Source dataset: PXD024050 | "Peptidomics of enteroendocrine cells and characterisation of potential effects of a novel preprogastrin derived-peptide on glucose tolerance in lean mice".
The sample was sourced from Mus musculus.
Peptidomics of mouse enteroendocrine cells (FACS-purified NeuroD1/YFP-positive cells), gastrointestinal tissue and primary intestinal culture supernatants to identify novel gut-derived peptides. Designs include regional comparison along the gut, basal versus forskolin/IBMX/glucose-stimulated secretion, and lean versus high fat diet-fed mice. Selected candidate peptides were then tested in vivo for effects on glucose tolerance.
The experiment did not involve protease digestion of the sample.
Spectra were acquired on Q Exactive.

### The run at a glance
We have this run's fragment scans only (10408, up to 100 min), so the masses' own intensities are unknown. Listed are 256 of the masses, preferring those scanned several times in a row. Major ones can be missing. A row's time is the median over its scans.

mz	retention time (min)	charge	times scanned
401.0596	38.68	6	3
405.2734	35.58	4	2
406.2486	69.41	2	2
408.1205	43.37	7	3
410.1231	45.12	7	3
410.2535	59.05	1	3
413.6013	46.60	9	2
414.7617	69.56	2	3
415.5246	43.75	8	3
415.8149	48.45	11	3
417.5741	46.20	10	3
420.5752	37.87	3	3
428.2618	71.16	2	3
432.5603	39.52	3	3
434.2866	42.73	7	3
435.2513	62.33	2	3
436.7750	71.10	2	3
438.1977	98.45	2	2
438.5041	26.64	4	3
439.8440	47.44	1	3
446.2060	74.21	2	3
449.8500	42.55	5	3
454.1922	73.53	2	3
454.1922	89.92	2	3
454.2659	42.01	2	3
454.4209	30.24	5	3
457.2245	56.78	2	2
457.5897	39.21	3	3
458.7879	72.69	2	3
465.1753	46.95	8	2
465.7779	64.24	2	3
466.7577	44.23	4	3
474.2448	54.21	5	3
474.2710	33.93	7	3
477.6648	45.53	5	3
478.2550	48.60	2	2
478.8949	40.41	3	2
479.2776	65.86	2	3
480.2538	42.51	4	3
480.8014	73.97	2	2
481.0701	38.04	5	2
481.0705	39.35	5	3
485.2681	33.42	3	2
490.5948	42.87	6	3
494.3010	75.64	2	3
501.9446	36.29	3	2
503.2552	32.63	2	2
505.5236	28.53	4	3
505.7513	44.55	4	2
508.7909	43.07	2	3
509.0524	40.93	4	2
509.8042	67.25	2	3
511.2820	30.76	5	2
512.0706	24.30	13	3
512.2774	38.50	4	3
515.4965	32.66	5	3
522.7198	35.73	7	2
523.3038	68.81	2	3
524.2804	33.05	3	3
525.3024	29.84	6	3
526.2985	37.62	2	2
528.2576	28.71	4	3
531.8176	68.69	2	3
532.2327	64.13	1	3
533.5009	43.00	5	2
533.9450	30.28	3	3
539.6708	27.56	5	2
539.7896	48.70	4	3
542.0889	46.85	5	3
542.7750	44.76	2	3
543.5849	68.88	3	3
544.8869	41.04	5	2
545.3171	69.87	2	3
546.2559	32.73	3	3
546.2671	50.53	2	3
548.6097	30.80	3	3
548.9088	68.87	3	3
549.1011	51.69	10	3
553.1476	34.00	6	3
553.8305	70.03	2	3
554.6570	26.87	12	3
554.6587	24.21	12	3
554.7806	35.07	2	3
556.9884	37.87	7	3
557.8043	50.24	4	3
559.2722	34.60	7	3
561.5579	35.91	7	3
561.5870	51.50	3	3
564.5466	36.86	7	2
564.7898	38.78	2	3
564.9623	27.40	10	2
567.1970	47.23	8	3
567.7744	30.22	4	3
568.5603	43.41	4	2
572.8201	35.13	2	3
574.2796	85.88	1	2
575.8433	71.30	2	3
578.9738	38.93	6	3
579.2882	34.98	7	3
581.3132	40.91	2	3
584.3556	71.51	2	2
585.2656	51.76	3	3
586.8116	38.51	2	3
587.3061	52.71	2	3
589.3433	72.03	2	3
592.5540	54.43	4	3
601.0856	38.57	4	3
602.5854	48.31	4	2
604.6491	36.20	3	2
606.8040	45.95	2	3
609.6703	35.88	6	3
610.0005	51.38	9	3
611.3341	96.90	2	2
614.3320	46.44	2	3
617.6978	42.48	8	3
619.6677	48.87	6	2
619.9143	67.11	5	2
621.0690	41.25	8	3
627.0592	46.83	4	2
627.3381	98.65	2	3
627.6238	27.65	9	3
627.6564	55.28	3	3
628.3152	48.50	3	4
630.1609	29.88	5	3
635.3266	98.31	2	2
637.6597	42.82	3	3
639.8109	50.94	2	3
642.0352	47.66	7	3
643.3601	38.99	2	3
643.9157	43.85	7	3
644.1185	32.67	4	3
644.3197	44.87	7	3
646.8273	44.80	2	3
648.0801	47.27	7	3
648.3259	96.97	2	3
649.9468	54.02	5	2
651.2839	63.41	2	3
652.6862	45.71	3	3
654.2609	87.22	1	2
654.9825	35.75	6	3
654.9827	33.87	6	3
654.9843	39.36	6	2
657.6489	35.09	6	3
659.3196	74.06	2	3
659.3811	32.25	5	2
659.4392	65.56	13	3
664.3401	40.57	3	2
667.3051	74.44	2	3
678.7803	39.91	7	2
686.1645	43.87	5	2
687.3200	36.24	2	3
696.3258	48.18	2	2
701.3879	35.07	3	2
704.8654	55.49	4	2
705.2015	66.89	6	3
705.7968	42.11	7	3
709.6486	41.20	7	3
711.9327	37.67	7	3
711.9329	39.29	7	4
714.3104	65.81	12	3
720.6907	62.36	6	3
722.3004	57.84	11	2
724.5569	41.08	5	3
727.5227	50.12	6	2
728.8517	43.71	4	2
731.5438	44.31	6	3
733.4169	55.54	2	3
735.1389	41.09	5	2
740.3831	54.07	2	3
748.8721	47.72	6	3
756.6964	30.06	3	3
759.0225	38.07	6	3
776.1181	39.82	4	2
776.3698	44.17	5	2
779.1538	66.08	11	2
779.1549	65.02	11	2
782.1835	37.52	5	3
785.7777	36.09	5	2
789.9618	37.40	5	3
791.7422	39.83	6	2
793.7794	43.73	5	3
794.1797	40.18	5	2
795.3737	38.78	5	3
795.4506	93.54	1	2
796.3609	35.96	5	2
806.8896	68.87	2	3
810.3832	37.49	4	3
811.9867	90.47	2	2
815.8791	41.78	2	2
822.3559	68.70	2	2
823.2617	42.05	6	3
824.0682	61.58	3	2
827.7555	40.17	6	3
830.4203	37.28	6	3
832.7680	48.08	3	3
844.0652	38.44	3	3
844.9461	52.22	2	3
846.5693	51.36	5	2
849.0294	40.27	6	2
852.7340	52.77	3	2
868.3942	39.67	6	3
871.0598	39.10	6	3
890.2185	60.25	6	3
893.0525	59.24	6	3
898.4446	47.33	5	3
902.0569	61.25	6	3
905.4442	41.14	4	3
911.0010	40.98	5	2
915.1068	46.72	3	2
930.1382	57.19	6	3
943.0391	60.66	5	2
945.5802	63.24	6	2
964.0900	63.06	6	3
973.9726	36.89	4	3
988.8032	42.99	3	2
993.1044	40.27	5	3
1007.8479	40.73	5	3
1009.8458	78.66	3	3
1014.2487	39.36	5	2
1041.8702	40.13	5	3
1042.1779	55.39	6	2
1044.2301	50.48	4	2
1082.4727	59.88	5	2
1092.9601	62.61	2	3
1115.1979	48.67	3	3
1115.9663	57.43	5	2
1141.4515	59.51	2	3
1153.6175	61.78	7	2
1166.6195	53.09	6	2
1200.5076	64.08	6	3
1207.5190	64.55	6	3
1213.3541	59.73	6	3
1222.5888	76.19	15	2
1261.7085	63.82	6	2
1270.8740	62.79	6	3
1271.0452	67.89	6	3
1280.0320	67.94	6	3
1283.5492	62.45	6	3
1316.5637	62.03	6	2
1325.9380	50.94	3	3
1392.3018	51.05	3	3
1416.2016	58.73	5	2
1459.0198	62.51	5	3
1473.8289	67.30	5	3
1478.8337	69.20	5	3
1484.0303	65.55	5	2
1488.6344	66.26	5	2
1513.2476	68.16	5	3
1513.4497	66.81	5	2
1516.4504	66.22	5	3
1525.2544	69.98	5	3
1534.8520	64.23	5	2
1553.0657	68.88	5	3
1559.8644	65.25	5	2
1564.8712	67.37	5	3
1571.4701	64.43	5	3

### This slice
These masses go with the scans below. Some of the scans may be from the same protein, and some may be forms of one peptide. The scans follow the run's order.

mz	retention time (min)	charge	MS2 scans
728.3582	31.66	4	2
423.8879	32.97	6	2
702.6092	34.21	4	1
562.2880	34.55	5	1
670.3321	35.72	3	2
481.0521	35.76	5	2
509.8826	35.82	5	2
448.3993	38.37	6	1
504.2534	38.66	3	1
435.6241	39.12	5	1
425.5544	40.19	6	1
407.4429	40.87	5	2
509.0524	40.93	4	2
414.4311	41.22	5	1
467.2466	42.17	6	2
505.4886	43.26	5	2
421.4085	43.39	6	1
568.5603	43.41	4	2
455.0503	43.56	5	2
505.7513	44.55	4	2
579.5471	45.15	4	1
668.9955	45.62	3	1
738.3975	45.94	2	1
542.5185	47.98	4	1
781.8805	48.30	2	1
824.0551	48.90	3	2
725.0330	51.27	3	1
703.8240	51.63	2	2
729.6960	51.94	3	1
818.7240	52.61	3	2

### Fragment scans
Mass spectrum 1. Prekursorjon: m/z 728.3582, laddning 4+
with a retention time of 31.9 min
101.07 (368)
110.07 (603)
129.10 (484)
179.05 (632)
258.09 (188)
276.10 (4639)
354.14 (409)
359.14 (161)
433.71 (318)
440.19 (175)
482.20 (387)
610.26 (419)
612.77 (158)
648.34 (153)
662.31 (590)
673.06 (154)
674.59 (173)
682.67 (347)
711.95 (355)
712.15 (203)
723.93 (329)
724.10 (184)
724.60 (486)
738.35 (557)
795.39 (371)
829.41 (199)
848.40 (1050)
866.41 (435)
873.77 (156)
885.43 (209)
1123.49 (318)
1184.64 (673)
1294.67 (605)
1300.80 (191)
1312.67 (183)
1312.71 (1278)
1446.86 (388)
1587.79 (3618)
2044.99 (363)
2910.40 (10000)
Peptide call: [Acetyl]-SSHQQKQPC[Carbamidomethyl]TVPPQLHQQQVKQPC[Carbamidomethyl], good
Annotation:
101.07	Q immonium
110.07	H immonium
179.05	y1
258.09	y2-H2O
276.10	y2
354.14	b3
359.14	internal PC[Carbamidomethyl]T
433.71	b7²⁺
482.20	b4
610.26	b5
612.77	b10²⁺
662.31	b11²⁺
724.10	prec-NH3⁴⁺
738.35	b6
848.40	b7-H2O
866.41	b7
1123.49	b9
1587.79	y13
2044.99	y17
2910.40	prec

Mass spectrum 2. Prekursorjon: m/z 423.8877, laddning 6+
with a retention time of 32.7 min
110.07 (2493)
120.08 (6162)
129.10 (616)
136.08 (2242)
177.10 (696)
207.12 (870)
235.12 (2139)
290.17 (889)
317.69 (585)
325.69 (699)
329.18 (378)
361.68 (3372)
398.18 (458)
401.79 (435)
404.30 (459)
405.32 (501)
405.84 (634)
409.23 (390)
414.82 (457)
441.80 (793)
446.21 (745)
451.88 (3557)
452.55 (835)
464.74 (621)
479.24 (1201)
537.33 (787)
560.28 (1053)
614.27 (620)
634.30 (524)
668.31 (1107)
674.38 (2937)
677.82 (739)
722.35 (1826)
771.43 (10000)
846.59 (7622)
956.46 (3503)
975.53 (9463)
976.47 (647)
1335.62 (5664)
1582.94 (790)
Peptide call: ARELHDPHYFSPIGFPHKRPH, good
Annotation:
110.07	H immonium
120.08	F immonium
136.08	Y immonium
235.12	y2-H2O
329.18	y5-NH3²⁺
361.68	b6²⁺
398.18	internal PHY
409.23	y3
451.88	b11³⁺
537.33	y4
560.28	b9²⁺
668.31	b11-H2O²⁺
674.38	y5
722.35	b6
771.43	y6
956.46	b8
975.53	y8
1335.62	b11-H2O

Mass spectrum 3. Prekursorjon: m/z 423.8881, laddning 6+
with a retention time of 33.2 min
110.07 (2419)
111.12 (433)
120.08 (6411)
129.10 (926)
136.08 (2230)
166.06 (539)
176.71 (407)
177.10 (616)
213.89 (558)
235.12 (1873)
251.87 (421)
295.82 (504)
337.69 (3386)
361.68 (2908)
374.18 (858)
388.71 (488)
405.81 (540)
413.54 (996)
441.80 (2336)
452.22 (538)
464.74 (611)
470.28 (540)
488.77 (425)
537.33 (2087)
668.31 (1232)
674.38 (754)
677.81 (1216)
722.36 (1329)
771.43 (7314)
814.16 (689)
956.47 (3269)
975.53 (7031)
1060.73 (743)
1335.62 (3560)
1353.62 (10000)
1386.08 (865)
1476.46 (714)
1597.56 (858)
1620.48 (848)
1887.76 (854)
The same precursor as scan 2. Recurring here: scan 2's b6, b6²⁺, b8, y4, y5, y6 and y8.
Peptide call: ARELHDPHYFSPIGFPHKRPH, good
Annotation:
110.07	H immonium
120.08	F immonium
136.08	Y immonium
235.12	y2-H2O
337.69	y5²⁺
361.68	b6²⁺
470.28	b4
537.33	y4
668.31	b11-H2O²⁺
674.38	y5
722.36	b6
771.43	y6
956.47	b8
975.53	y8
1335.62	b11-H2O
1353.62	b11

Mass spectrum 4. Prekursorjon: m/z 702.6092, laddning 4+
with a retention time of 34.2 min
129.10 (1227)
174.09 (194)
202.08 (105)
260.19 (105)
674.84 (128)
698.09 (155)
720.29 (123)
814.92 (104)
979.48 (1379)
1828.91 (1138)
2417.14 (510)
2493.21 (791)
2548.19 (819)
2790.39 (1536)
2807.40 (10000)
Peptide call: NSLEEAKKKKEDALEDTRDSEMKL, tentative
Annotation:
174.09	a2
202.08	b2
260.19	y2
698.09	prec-H2O⁴⁺
979.48	y8
1828.91	b16
2417.14	b21
2493.21	y21
2548.19	b22
2807.40	prec

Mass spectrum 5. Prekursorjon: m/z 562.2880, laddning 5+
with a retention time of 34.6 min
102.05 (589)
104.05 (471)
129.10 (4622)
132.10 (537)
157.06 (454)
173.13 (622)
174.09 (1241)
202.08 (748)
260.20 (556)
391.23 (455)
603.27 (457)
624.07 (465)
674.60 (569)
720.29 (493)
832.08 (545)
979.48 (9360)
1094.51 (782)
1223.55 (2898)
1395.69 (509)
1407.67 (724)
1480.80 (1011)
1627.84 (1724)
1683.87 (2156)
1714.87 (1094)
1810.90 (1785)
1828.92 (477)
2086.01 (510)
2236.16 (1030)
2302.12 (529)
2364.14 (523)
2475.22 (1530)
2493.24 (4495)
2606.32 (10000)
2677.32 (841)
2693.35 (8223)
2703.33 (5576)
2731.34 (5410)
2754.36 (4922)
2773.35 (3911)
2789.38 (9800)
Peptide call: NSLEEAKKKKEDALEDTRDSEMKL, good
Annotation:
102.05	E immonium
104.05	M immonium
132.10	y1
174.09	a2
202.08	b2
260.20	y2
391.23	y3
603.27	y10-H2O²⁺
979.48	y8
1094.51	y9
1223.55	y10
1407.67	y12
1810.90	b16-H2O
1828.92	b16
2475.22	y21-H2O
2493.24	y21
2606.32	y22
2693.35	y23

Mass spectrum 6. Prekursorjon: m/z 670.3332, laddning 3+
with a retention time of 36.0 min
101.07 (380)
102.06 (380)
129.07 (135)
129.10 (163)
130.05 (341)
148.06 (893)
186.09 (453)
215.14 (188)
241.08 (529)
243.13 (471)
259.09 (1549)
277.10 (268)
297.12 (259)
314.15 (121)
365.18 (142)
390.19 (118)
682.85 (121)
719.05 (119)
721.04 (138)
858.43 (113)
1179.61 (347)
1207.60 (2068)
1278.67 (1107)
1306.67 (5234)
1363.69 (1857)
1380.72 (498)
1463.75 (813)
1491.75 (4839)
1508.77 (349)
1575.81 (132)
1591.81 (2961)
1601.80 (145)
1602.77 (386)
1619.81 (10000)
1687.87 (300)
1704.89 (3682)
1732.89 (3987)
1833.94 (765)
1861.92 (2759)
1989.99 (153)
Peptide call: YARVC[Carbamidomethyl]RSGSGLVGQQLEE, good
Annotation:
101.07	Q immonium
102.06	E immonium
130.05	y1-H2O
148.06	y1
186.09	internal GQ
215.14	internal LE-CO
243.13	internal LE
259.09	y2-H2O
277.10	y2
314.15	internal GQQ
390.19	y3
858.43	b16-NH3²⁺
1179.61	a11
1207.60	b11
1278.67	a12
1306.67	b12
1363.69	b13
1463.75	a14
1491.75	b14
1591.81	a15
1601.80	b15-H2O
1602.77	b15-NH3
1619.81	b15
1704.89	a16
1732.89	b16
1833.94	a17
1861.92	b17

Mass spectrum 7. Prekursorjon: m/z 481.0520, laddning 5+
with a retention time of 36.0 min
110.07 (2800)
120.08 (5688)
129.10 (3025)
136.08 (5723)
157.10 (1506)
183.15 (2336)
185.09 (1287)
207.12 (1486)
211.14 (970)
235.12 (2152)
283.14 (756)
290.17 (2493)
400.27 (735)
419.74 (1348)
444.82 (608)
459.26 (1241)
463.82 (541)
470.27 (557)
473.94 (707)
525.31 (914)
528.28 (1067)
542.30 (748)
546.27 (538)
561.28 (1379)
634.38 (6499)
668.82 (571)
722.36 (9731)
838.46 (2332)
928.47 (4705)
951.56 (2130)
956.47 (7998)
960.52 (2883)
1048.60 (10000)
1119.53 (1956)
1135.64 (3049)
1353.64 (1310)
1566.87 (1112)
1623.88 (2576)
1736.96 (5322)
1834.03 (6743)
Compared with scan 2, this peptide measures about 137.06 Da lighter. Recurring here: scan 2's b6 and b8. Shifted by that mass: that scan's y4 to 400.27 (y3 here), y6 to 634.38 (y5 here), y8 to 838.46 (y7 here).
Peptide call: ARELHDPHYFSPIGFPHKRP, firm
Annotation:
110.07	H immonium
120.08	F immonium
136.08	Y immonium
157.10	internal SP-CO
183.15	internal PI-CO
185.09	internal SP
207.12	internal PH-CO
211.14	internal PI
235.12	internal PH
400.27	y3
419.74	y7²⁺
470.27	b4
528.28	y13³⁺
634.38	y5
722.36	b6
838.46	y7
928.47	a8
951.56	y8
956.47	b8
1048.60	y9
1119.53	b9
1135.64	y10
1353.64	b11

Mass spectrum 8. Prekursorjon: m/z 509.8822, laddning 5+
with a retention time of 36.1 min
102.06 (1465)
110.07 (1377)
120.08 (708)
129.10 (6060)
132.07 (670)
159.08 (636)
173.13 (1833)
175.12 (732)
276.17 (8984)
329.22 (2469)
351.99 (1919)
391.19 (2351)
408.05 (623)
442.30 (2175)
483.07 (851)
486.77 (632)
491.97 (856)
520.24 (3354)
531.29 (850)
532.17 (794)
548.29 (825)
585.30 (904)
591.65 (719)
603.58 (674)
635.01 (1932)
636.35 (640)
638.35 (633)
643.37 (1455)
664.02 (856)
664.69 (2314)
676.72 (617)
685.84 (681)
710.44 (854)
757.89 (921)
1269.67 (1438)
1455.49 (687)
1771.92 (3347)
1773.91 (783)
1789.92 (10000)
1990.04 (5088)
Peptide call: KSLLNSLEEAKKKKEDALEDTR, good
Annotation:
102.06	E immonium
175.12	y1
276.17	y2
329.22	b3
391.19	y3
442.30	b4
520.24	y4
635.01	y16³⁺
643.37	b6
664.02	y17³⁺
1771.92	y15-H2O
1789.92	y15
1990.04	y17

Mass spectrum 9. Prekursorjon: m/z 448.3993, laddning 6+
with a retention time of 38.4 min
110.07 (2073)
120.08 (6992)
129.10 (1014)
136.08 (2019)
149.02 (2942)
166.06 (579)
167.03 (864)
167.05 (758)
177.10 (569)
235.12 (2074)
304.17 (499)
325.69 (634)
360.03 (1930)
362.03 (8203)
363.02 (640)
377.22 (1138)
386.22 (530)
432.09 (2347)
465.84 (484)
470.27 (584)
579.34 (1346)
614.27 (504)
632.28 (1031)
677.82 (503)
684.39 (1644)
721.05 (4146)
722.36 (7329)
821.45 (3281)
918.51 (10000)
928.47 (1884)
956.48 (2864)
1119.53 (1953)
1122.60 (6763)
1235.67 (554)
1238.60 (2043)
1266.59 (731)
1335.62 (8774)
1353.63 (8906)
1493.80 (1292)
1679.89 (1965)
Against scan 3, the neutral mass is about 147.07 Da heavier. Recurring here: scan 3's b4, b6, b8 and b11. Shifted by that mass: that scan's y4 to 684.39 (y5 here), y5 to 821.45 (y6 here), y6 to 918.51 (y7 here), y8 to 1122.60 (y9 here).
Peptide call: ARELHDPHYFSPIGFPHKRPHF, firm
Annotation:
110.07	H immonium
120.08	F immonium
136.08	Y immonium
235.12	internal PH
304.17	b5²⁺
470.27	b4
632.28	internal PHYFS
684.39	y5
722.36	b6
821.45	y6
918.51	y7
928.47	a8
956.48	b8
1119.53	b9
1122.60	y9
1235.67	y10
1238.60	a10
1266.59	b10
1335.62	b11-H2O
1353.63	b11

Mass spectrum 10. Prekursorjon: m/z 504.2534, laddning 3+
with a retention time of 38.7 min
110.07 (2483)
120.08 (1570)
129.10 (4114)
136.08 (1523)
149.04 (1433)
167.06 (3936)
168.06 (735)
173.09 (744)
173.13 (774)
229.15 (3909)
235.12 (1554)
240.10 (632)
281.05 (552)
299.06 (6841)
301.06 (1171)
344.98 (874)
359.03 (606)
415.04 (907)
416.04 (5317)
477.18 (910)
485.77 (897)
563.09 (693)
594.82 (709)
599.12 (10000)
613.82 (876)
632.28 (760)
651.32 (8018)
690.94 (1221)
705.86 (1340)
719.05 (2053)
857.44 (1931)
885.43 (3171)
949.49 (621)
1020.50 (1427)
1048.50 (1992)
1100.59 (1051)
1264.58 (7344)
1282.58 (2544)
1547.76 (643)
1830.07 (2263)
Peptide call: RELHDPHYFSPI, good
Annotation:
110.07	H immonium
120.08	F immonium
136.08	Y immonium
229.15	y2
632.28	internal PHYFS
651.32	b5
857.44	a7
885.43	b7
1020.50	a8
1048.50	b8
1264.58	b10-H2O

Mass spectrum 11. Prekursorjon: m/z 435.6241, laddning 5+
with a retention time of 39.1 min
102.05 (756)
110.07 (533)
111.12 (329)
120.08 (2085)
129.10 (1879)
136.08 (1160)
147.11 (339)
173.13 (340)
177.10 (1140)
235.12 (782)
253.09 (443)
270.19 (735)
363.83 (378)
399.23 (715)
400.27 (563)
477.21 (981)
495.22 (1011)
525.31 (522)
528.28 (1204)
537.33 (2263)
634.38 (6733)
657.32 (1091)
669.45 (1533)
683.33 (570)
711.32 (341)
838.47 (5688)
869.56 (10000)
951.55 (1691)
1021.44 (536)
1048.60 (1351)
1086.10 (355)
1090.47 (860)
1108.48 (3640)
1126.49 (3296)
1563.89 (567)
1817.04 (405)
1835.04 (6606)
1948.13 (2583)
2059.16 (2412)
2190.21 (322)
Against scan 7, the neutral mass is about 227.14 Da lighter. Shared peaks include that scan's y3, y5, y7, y8, y9 and y13³⁺. Shifted by that mass: scan 7's b6 to 495.22 (b4 here), b11 to 1126.49 (b9 here).
Peptide call: ELHDPHYFSPIGFPHKRP, good
Annotation:
110.07	H immonium
120.08	F immonium
136.08	Y immonium
235.12	internal PH
253.09	internal HD
400.27	y3
477.21	b4-H2O
495.22	b4
528.28	y13³⁺
537.33	y4
634.38	y5
711.32	b6-H2O
838.47	y7
951.55	y8
1021.44	b8-H2O
1048.60	y9
1108.48	b9-H2O
1126.49	b9

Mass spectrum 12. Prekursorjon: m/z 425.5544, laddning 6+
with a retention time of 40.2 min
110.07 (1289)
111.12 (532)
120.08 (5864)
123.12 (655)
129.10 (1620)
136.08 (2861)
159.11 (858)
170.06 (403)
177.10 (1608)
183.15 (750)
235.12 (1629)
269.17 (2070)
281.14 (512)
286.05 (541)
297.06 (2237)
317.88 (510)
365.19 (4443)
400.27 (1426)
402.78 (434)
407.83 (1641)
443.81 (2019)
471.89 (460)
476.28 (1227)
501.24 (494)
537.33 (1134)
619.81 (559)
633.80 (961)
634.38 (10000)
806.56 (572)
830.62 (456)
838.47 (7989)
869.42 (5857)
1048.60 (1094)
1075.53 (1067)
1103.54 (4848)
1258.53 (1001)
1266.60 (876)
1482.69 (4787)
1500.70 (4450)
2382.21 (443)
Relative to scan 7, this peptide measures about 147.06 Da heavier. Shared peaks include that scan's y3, y5, y7 and y9. Shifted by that mass: scan 7's b6 to 869.42 (b7 here), b8 to 1103.54 (b9 here), b9 to 1266.60 (b10 here), b11 to 1500.70 (b12 here).
Peptide call: FARELHDPHYFSPIGFPHKRP, firm
Annotation:
110.07	H immonium
120.08	F immonium
136.08	Y immonium
235.12	internal PH
269.17	y4²⁺
400.27	y3
471.89	b11³⁺
476.28	y8²⁺
537.33	y4
633.80	b10²⁺
634.38	y5
838.47	y7
869.42	b7
1048.60	y9
1103.54	b9
1266.60	b10
1482.69	b12-H2O
1500.70	b12

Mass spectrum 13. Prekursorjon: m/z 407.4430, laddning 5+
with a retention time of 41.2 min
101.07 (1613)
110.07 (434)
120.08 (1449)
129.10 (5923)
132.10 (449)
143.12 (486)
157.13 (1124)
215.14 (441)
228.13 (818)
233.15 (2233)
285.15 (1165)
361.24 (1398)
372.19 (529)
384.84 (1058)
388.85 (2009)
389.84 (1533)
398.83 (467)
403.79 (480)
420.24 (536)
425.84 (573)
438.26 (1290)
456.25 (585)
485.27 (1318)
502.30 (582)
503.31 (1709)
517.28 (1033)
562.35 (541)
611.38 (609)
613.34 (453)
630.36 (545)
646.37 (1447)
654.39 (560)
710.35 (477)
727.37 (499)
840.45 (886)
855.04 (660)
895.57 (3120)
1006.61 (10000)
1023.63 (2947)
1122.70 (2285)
Peptide call: INKEIQNAVQGVKHIKTL, firm
Annotation:
101.07	Q immonium
110.07	H immonium
132.10	y1
215.14	y2-H2O
228.13	b2
233.15	y2
285.15	internal NAV
361.24	y3
372.19	internal NKE
456.25	b8²⁺
485.27	b4
503.31	y9-H2O²⁺
611.38	y5
654.39	y12²⁺
840.45	b7
895.57	y8
1006.61	y9-NH3
1023.63	y9
1122.70	y10

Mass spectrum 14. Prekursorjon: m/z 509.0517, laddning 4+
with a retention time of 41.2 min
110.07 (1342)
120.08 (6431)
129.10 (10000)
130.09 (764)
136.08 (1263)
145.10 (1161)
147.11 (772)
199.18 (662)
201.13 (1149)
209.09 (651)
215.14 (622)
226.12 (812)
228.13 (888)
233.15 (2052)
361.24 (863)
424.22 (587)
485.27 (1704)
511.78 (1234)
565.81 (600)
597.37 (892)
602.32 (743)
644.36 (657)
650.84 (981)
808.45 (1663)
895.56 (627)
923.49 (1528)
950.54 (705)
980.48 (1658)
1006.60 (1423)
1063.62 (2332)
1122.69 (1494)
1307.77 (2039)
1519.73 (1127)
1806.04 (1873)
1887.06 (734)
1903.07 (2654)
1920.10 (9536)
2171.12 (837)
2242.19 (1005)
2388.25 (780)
Same neutral mass as scan 13, in a different charge state and at about the same time. The peaks in common include that scan's b2, b4, y2, y3, y8 and y10.
Peptide call: INKEIQNAVQGVKHIKTL, firm
Annotation:
110.07	H immonium
215.14	y2-H2O
228.13	b2
233.15	y2
361.24	y3
485.27	b4
597.37	y11²⁺
895.56	y8
1006.60	y9-NH3
1122.69	y10
1307.77	y12
1806.04	y16
1903.07	y17-NH3
1920.10	y17

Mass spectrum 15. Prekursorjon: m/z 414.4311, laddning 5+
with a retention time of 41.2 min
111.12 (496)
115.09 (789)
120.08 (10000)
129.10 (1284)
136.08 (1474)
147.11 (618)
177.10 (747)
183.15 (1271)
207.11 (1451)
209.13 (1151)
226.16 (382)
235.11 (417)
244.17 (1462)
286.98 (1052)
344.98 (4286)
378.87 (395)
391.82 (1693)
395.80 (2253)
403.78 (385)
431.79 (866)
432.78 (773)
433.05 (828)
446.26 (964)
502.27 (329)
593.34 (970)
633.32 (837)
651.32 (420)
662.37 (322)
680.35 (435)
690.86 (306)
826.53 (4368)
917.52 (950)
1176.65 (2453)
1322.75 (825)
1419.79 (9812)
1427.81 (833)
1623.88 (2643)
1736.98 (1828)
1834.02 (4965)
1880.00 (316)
Peptide call: FSPIGFPHKRPHFLYPK, firm
Annotation:
120.08	F immonium
129.10	y1-H2O
136.08	Y immonium
147.11	y1
207.11	a2
226.16	y2-H2O
235.11	b2
244.17	y2
502.27	b5
593.34	y9²⁺
917.52	y15²⁺
1322.75	y10
1419.79	y11
1623.88	y13
1736.98	y14
1834.02	y15

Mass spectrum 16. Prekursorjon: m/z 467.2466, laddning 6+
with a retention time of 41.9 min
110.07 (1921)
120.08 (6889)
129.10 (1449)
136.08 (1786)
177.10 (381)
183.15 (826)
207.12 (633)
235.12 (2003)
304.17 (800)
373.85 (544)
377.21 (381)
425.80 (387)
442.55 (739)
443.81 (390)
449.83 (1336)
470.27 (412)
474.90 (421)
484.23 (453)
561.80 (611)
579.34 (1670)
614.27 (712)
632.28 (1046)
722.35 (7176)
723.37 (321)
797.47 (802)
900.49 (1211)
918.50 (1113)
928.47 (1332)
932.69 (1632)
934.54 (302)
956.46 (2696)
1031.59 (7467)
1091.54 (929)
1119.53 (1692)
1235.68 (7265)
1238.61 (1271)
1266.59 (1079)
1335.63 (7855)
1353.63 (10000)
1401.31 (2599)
Against scan 9, the neutral mass is about 113.08 Da heavier. Recurring here: that scan's b4, b5²⁺, b6, b8, b9, b10 and b11. Shifted by that mass: that scan's y5 to 797.47 (y6 here), y6 to 934.54 (y7 here), y7 to 1031.59 (y8 here), y9 to 1235.68 (y10 here).
Peptide call: ARELHDPHYFSPIGFPHKRPHFL, firm
Annotation:
110.07	H immonium
120.08	F immonium
136.08	Y immonium
207.12	internal PH-CO
235.12	internal PH
304.17	b5²⁺
373.85	b9³⁺
470.27	b4
484.23	b12³⁺
632.28	internal PHYFS
722.35	b6
797.47	y6
928.47	a8
934.54	y7
956.46	b8
1031.59	y8
1091.54	a9
1119.53	b9
1235.68	y10
1238.61	a10
1266.59	b10
1335.63	b11-H2O
1353.63	b11

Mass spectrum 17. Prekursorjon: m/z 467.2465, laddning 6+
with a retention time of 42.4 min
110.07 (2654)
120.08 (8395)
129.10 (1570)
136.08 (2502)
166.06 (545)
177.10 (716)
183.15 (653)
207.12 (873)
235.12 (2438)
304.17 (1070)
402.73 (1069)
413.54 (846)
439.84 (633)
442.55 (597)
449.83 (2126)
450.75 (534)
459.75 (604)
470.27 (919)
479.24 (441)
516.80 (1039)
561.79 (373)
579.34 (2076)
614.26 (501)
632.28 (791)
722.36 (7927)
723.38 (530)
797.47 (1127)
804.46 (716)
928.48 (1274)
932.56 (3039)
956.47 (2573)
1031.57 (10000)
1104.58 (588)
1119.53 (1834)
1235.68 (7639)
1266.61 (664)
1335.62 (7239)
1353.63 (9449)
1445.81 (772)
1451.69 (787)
Same precursor as scan 16. Shared peaks include that scan's b5²⁺, b6, b8, b9, b10, b11, y6 and y10.
Peptide call: ARELHDPHYFSPIGFPHKRPHFL, good
Annotation:
110.07	H immonium
120.08	F immonium
136.08	Y immonium
207.12	internal PH-CO
235.12	internal PH
304.17	b5²⁺
470.27	b4
632.28	internal PHYFS
722.36	b6
797.47	y6
956.47	b8
1119.53	b9
1235.68	y10
1266.61	b10
1335.62	b11-H2O
1353.63	b11
1445.81	y12

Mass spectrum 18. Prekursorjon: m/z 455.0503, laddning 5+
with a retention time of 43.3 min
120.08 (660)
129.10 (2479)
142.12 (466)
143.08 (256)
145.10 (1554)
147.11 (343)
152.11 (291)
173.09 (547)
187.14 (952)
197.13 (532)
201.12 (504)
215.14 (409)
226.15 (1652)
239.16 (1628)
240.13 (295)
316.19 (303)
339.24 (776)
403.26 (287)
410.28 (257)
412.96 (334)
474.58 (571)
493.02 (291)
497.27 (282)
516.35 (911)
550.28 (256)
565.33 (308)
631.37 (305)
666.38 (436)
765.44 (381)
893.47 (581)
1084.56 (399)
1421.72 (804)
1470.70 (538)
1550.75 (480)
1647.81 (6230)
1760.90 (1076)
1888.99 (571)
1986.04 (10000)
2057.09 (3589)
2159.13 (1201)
Peptide call: LTAPKIPEGEKVDFDDIQKK, firm
Annotation:
120.08	F immonium
129.10	y1-H2O
145.10	internal TA-CO
147.11	y1
173.09	internal TA
187.14	a2
197.13	b2-H2O
215.14	b2
226.15	internal PK
316.19	y5²⁺
339.24	internal PKI
403.26	y3
410.28	internal APKI
474.58	y12³⁺
516.35	y4
565.33	internal PKIPE
631.37	y5
893.47	y7
1421.72	y12
1550.75	y13
1647.81	y14
1760.90	y15
1888.99	y16
1986.04	y17
2057.09	y18

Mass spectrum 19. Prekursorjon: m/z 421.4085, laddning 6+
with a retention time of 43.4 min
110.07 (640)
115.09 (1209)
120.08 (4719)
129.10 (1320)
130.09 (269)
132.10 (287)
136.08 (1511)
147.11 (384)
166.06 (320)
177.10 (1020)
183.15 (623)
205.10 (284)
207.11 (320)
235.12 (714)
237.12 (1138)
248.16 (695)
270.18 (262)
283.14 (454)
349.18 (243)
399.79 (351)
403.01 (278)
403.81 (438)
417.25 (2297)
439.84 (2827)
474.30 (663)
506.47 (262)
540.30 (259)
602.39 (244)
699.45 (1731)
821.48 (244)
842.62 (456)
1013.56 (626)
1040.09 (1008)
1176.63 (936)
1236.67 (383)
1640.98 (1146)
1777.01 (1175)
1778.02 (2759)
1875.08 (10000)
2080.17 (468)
Against scan 15, the neutral mass is about 455.29 Da heavier. Moved by the same mass: scan 15's y1 to 602.39 (y5 here), y2 to 699.45 (y6 here), y10 to 1778.02 (y14 here), y11 to 1875.08 (y15 here).
Peptide call: FSPIGFPHKRPHFLYPKSRLV, good
Annotation:
110.07	H immonium
120.08	F immonium
136.08	Y immonium
177.10	internal GF-CO
205.10	internal GF
207.11	a2
235.12	internal PH
474.30	y4
602.39	y5
699.45	y6
1040.09	y17²⁺
1640.98	y13
1778.02	y14
1875.08	y15

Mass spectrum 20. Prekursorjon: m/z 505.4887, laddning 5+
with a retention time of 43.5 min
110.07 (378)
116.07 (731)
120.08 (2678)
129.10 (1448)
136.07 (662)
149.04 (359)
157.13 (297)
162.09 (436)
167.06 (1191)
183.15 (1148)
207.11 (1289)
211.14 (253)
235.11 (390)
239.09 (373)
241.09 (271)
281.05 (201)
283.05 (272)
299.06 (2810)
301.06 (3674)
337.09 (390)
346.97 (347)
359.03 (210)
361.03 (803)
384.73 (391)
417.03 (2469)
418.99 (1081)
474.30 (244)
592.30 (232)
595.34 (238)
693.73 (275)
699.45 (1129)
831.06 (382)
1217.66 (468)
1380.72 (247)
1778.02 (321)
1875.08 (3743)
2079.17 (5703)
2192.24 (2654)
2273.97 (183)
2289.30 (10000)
The same neutral mass as scan 19, at another charge and at about the same time. Recurring here: that scan's y4, y6, y14 and y15.
Peptide call: FSPIGFPHKRPHFLYPKSRLV, good
Annotation:
110.07	H immonium
120.08	F immonium
136.07	Y immonium
183.15	internal PI-CO
207.11	a2
211.14	internal PI
235.11	b2
474.30	y4
693.73	y17³⁺
699.45	y6
1778.02	y14
1875.08	y15
2079.17	y17
2192.24	y18
2289.30	y19

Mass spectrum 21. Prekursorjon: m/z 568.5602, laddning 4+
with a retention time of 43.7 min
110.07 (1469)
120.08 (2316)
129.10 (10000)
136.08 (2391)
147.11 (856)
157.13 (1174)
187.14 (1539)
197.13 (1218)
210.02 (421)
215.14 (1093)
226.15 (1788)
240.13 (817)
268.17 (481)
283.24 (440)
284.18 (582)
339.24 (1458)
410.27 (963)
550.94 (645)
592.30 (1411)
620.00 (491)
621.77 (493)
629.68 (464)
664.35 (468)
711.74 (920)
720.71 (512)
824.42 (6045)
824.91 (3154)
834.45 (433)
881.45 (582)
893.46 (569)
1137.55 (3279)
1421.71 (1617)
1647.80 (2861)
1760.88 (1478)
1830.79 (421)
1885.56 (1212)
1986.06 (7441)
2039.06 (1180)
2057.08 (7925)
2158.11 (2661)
The same neutral mass as scan 18, at another charge and at about the same time. Recurring here: that scan's b2, y1, y7, y12, y14, y15, y17 and y18.
Peptide call: LTAPKIPEGEKVDFDDIQKK, good
Annotation:
120.08	F immonium
129.10	y1-H2O
147.11	y1
187.14	a2
197.13	b2-H2O
215.14	b2
226.15	internal PK
268.17	b3-H2O
339.24	internal PKI
410.27	internal APKI
824.42	y14²⁺
893.46	y7
1421.71	y12
1647.80	y14
1760.88	y15
1986.06	y17
2039.06	y18-H2O
2057.08	y18
2158.11	y19

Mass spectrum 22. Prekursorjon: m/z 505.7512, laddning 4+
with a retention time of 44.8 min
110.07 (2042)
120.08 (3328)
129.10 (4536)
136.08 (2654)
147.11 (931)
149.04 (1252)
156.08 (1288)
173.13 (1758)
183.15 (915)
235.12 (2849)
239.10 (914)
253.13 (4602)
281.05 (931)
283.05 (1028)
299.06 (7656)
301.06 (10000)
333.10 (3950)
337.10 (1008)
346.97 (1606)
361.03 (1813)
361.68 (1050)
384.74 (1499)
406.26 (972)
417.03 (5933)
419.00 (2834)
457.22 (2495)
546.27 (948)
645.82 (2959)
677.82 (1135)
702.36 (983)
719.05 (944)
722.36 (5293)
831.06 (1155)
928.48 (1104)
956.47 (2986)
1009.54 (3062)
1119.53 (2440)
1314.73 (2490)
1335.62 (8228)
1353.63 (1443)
Against scan 7, the neutral mass is about 381.25 Da lighter. The peaks in common include scan 7's b6, b8, b9 and b11. Moved by the same mass: that scan's y5 to 253.13 (y2 here), y7 to 457.22 (y4 here).
Peptide call: ARELHDPHYFSPIGFPH, good
Annotation:
110.07	H immonium
120.08	F immonium
136.08	Y immonium
156.08	y1
235.12	y2-H2O
253.13	y2
361.68	b6²⁺
457.22	y4
722.36	b6
956.47	b8
1119.53	b9
1335.62	b11-H2O
1353.63	b11

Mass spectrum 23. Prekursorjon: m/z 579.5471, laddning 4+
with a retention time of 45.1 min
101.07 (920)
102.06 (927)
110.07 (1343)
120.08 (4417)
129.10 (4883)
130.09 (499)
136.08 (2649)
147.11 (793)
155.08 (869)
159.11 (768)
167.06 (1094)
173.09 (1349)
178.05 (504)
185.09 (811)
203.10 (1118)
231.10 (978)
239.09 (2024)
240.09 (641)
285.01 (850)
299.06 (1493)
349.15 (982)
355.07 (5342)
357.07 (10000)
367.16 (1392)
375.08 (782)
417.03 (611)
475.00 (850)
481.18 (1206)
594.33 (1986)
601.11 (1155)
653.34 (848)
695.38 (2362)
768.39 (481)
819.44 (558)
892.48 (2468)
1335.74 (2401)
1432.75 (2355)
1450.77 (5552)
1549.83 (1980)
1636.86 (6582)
Peptide call: EATTEFSVDARALTQTGGPHVK, good
Annotation:
101.07	Q immonium
102.06	a1
110.07	H immonium
120.08	F immonium
129.10	y1-H2O
130.09	y1-NH3
147.11	y1
155.08	internal GP
173.09	a2
185.09	internal TT-H2O
203.10	internal TT
231.10	internal TE
594.33	y6
695.38	y7
892.48	y17²⁺
1335.74	y13
1432.75	y14-H2O
1450.77	y14
1549.83	y15
1636.86	y16

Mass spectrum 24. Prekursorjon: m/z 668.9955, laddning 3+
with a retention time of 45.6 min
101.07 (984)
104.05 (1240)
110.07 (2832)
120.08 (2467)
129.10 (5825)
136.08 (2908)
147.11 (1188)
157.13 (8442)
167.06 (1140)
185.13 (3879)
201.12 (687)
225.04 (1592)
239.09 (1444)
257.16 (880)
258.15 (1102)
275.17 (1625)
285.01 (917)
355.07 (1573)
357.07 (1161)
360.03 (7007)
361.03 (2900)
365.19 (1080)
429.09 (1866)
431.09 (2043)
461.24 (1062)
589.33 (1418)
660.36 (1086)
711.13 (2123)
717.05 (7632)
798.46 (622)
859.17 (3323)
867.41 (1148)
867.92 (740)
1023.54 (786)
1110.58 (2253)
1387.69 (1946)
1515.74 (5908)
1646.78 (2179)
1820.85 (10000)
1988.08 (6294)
Peptide call: ALSSMGANYSSYLAKADQK, firm
Annotation:
101.07	Q immonium
104.05	M immonium
129.10	y1-H2O
136.08	Y immonium
147.11	y1
157.13	a2
185.13	b2
201.12	internal LS
257.16	y2-H2O
258.15	y2-NH3
275.17	y2
461.24	y4
589.33	y5
660.36	y6
867.41	y16²⁺
1023.54	y9
1110.58	y10
1387.69	y12
1515.74	y14
1646.78	y15
1820.85	y17

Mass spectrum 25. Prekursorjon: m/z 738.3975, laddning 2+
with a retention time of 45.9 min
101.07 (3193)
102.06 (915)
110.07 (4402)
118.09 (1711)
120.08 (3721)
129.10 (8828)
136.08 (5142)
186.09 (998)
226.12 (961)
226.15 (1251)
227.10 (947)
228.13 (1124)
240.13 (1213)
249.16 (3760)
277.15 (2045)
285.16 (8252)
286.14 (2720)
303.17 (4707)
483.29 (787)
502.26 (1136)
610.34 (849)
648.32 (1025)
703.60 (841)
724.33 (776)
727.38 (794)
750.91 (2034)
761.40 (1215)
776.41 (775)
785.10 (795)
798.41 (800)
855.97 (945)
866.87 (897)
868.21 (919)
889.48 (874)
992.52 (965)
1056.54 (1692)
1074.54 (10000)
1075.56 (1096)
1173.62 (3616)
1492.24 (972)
Peptide call: YINKEIQNAVQGV, firm
Annotation:
101.07	Q immonium
102.06	E immonium
118.09	y1
136.08	Y immonium
186.09	internal NA
228.13	internal IN
249.16	a2
277.15	b2
285.16	y3-H2O
286.14	y3-NH3
303.17	y3
502.26	b8²⁺
648.32	b5
889.48	b7
1056.54	b9-H2O
1074.54	b9
1173.62	b10

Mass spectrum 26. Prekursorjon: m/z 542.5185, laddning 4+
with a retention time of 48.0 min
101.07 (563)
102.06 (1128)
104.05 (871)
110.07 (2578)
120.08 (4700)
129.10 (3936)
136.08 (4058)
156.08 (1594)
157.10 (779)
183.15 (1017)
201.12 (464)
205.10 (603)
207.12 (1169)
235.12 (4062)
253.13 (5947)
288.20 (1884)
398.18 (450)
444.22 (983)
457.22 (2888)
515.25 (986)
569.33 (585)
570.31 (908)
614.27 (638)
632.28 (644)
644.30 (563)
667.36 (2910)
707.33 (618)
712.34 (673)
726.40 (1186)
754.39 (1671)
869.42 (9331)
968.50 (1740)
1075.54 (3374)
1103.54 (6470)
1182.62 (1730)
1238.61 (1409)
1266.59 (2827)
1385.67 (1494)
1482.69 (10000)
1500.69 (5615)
Against scan 22, this peptide measures about 147.07 Da heavier. The peaks in common include scan 22's y1, y2 and y4. Moved by the same mass: that scan's b6 to 869.42 (b7 here), b8 to 1103.54 (b9 here), b9 to 1266.59 (b10 here), b11 to 1500.69 (b12 here).
Peptide call: FARELHDPHYFSPIGFPH, firm
Annotation:
102.06	E immonium
110.07	H immonium
120.08	F immonium
136.08	Y immonium
156.08	y1
235.12	y2-H2O
253.13	y2
398.18	internal PHY
457.22	y4
570.31	y5
632.28	internal PHYFS
667.36	y6
707.33	b11²⁺
726.40	a6
754.39	b6
869.42	b7
1075.54	a9
1103.54	b9
1238.61	a10
1266.59	b10
1482.69	b12-H2O
1500.69	b12

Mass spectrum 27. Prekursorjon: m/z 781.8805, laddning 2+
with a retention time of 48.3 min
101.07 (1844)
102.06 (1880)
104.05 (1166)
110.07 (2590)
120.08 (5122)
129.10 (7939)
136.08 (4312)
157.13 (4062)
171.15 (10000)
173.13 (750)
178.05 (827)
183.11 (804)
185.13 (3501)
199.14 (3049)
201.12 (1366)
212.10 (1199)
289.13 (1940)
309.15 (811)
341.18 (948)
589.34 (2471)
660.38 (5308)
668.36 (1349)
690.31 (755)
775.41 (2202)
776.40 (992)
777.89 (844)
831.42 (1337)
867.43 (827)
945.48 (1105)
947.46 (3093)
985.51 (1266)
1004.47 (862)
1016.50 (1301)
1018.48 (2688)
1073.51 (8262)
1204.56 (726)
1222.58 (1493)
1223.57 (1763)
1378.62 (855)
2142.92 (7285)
Compared with scan 24, the neutral mass is about 442.22 Da lighter. The peaks in common include that scan's b2. Shifted by that mass: that scan's y10 to 668.36 (y6 here), y12 to 945.48 (y8 here), y14 to 1073.51 (y10 here), y15 to 1204.56 (y11 here), y17 to 1378.62 (y13 here).
Peptide call: ALSSMGANYSSYLAK, firm
Annotation:
104.05	M immonium
129.10	y1-H2O
136.08	Y immonium
157.13	a2
185.13	b2
201.12	y2-NH3
341.18	b4-H2O
668.36	y6
831.42	y7
945.48	y8
1016.50	y9
1073.51	y10
1204.56	y11
1378.62	y13

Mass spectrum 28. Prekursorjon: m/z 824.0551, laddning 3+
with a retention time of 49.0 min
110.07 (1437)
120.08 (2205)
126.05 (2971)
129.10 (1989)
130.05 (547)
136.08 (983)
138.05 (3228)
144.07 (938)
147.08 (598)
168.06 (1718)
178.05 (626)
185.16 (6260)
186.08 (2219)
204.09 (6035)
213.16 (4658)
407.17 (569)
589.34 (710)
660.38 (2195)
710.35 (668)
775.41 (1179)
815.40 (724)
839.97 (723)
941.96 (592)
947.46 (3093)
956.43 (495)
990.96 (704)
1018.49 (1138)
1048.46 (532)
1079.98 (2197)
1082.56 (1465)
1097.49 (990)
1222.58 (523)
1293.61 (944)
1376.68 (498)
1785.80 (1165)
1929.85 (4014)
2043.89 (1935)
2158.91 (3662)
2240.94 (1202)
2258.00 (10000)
Peptide call: LVVDNGSGM[Oxidation]C[Carbamidomethyl]KAGFAGDDAPRAVF, firm
Annotation:
120.08	F immonium
185.16	a2
213.16	b2
589.34	y5
660.38	y6
775.41	y7
947.46	y9
956.43	y19-H2O²⁺
1018.49	y10
1079.98	y21²⁺
1222.58	y12
1293.61	y13
1785.80	y17
1929.85	y19
2043.89	y20
2158.91	y21
2240.94	y22-NH3
2258.00	y22

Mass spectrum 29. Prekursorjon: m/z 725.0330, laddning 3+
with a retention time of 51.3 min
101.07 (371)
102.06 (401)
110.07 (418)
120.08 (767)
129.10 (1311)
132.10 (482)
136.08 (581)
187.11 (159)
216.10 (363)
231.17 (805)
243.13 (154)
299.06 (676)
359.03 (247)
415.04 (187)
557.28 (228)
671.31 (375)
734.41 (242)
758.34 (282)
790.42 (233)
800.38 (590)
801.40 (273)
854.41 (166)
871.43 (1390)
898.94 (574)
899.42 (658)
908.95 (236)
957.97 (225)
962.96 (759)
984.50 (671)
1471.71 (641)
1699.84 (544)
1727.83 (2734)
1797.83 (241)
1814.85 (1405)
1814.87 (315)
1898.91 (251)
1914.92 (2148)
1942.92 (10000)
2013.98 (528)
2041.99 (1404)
Peptide call: NGDRIDSLLESDRQQSQVL, firm
Annotation:
102.06	E immonium
132.10	y1
216.10	internal QS
231.17	y2
243.13	internal LE
557.28	b10²⁺
671.31	b6
758.34	b7
800.38	b14²⁺
871.43	b8
898.94	b16-H2O²⁺
899.42	b16-NH3²⁺
962.96	b17-H2O²⁺
984.50	b9
1471.71	b13
1699.84	a15
1727.83	b15
1797.83	b16-NH3
1814.87	b16
1914.92	a17
1942.92	b17
2013.98	a18
2041.99	b18

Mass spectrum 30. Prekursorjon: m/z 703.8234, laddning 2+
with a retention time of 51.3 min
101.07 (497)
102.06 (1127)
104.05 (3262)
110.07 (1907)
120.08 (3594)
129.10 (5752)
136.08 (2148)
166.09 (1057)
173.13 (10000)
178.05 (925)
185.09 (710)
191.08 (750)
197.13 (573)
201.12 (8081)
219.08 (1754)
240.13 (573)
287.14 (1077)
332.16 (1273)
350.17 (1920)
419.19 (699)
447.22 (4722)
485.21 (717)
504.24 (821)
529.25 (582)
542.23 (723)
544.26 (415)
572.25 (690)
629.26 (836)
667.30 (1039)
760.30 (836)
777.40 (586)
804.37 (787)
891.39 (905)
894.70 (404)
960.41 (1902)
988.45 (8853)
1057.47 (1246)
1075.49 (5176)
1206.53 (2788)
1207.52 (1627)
Peptide call: SLMSPSHYGPPSF, firm
Annotation:
104.05	M immonium
110.07	H immonium
120.08	F immonium
136.08	Y immonium
166.09	y1
173.13	a2
185.09	internal SP
191.08	internal MS-CO
201.12	b2
219.08	internal MS
332.16	b3
350.17	y3
419.19	b4
447.22	y4
485.21	internal PSHY
504.24	y5
529.25	b10²⁺
542.23	internal PSHYG
667.30	y6
804.37	y7
891.39	y8
960.41	b9
988.45	y9
1057.47	b10
1075.49	y10
1206.53	y11

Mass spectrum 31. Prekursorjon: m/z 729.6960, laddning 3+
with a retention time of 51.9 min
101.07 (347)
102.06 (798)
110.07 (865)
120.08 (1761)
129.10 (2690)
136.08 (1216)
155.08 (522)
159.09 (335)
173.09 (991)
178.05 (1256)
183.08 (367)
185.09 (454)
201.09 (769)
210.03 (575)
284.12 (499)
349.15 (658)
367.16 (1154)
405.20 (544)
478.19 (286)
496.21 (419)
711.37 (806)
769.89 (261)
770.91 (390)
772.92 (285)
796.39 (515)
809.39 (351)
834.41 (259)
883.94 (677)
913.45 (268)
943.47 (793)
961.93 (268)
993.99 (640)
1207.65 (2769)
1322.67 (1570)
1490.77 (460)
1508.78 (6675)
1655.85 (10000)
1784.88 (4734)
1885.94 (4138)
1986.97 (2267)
Relative to scan 23, this peptide measures about 128.09 Da lighter. Shifted by that mass: scan 23's y13 to 1207.65 (y12 here), y14 to 1322.67 (y13 here), y16 to 1508.78 (y15 here).
Peptide call: EATTEFSVDARALTQTGGPHV, good
Annotation:
101.07	Q immonium
102.06	a1
110.07	H immonium
120.08	F immonium
155.08	internal GP
173.09	a2
183.08	b2-H2O
201.09	b2
284.12	b3-H2O
711.37	y14²⁺
796.39	y8
883.94	y17-H2O²⁺
943.47	y18²⁺
993.99	y19²⁺
1207.65	y12
1322.67	y13
1490.77	y15-H2O
1508.78	y15
1655.85	y16
1784.88	y17
1885.94	y18
1986.97	y19

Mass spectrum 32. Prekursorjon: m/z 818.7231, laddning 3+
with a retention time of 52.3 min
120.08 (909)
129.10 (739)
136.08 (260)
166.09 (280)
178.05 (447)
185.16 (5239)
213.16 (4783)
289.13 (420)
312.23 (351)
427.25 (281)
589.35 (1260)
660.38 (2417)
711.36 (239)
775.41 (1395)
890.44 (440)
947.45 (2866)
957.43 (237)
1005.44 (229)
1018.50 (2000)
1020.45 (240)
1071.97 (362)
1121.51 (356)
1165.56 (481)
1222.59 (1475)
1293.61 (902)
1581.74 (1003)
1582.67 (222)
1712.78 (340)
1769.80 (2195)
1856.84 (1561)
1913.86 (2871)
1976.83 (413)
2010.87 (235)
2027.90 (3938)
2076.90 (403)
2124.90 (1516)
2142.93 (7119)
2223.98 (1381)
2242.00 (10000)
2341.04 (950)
Compared with scan 28, this peptide measures about 16.00 Da lighter. The peaks in common include that scan's b2, y5, y6, y7, y9, y10, y12 and y13. Shifted by that mass, divided by the ion's charge: that scan's y17 to 1769.80, y19 to 1913.86, y20 to 2027.90, y21 to 2142.93, y21²⁺ to 1071.97.
Peptide call: LVVDNGSGMC[Carbamidomethyl]KAGFAGDDAPRAVF, firm
Annotation:
120.08	F immonium
166.09	y1
185.16	a2
213.16	b2
289.13	internal C[Carbamidomethyl]K
312.23	b3
427.25	b4
589.35	y5
660.38	y6
711.36	y14²⁺
775.41	y7
890.44	y8
947.45	y9
957.43	y19²⁺
1005.44	y20-H2O²⁺
1018.50	y10
1071.97	y21²⁺
1121.51	y22²⁺
1165.56	y11
1222.59	y12
1293.61	y13
1581.74	y15
1712.78	y16
1769.80	y17
1856.84	y18
1913.86	y19
2010.87	y20-NH3
2027.90	y20
2124.90	y21-H2O
2142.93	y21
2223.98	y22-H2O
2242.00	y22
2341.04	y23

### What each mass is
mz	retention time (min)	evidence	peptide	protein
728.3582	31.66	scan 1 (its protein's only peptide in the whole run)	[Acetyl]-SSHQQKQPC[Carbamidomethyl]TVPPQLHQQQVKQPC[Carbamidomethyl]	Sprr1a (rests on one peptide)
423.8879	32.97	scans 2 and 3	ARELHDPHYFSPIGFPHKRPH	Clu
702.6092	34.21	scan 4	NSLEEAKKKKEDALEDTRDSEMKL (uncertain)	Clu, if the peptide is right
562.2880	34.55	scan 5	NSLEEAKKKKEDALEDTRDSEMKL	Clu
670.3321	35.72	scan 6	YARVC[Carbamidomethyl]RSGSGLVGQQLEE	Clu
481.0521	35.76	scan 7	ARELHDPHYFSPIGFPHKRP	Clu
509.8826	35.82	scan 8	KSLLNSLEEAKKKKEDALEDTR	Clu
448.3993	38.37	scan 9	ARELHDPHYFSPIGFPHKRPHF	Clu
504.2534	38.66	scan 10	RELHDPHYFSPI	Clu
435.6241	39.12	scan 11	ELHDPHYFSPIGFPHKRP	Clu
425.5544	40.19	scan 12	FARELHDPHYFSPIGFPHKRP	Clu
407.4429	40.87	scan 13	INKEIQNAVQGVKHIKTL	Clu
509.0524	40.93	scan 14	INKEIQNAVQGVKHIKTL	Clu
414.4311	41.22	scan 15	FSPIGFPHKRPHFLYPK	Clu
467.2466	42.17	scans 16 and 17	ARELHDPHYFSPIGFPHKRPHFL	Clu
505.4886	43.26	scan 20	FSPIGFPHKRPHFLYPKSRLV	Clu
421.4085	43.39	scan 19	FSPIGFPHKRPHFLYPKSRLV	Clu
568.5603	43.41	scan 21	LTAPKIPEGEKVDFDDIQKK	Tnnt3
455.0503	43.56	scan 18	LTAPKIPEGEKVDFDDIQKK	Tnnt3
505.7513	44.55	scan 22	ARELHDPHYFSPIGFPH	Clu
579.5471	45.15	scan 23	EATTEFSVDARALTQTGGPHVK	Flna
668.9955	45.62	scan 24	ALSSMGANYSSYLAKADQK	Tnnt3
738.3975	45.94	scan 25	YINKEIQNAVQGV	Clu
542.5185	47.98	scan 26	FARELHDPHYFSPIGFPH	Clu
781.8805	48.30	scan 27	ALSSMGANYSSYLAK	Tnnt3
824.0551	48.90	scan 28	LVVDNGSGM[Oxidation]C[Carbamidomethyl]KAGFAGDDAPRAVF	Actb
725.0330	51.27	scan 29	NGDRIDSLLESDRQQSQVL	Clu
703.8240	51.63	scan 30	SLMSPSHYGPPSF	Clu
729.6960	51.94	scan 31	EATTEFSVDARALTQTGGPHV	Flna
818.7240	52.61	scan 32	LVVDNGSGMC[Carbamidomethyl]KAGFAGDDAPRAVF	Actb

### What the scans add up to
- Scans 2, 3, 5, 6, 7, 8, 9, 10, 11, 12, 13, 14, 15, 16, 17, 19, 20, 22, 25, 26, 29 and 30: 18 peptides of Clusterin (Clu, Q06890). These scans cover residues 40-58, 67-94, 124-141, 154-172, 195-225 and 227-239 of its 448 residues. Scan 4 may belong here too.
- Scans 18, 21, 24 and 27: 3 peptides of Troponin T, fast skeletal muscle (Tnnt3, Q9QZ47). These scans cover residues 57-76 and 160-178 of its 272 residues.
- Scans 23 and 31: 2 peptides of Filamin-A (Flna, Q8BTM8). These scans cover residues 1273-1294 of its 2647 residues.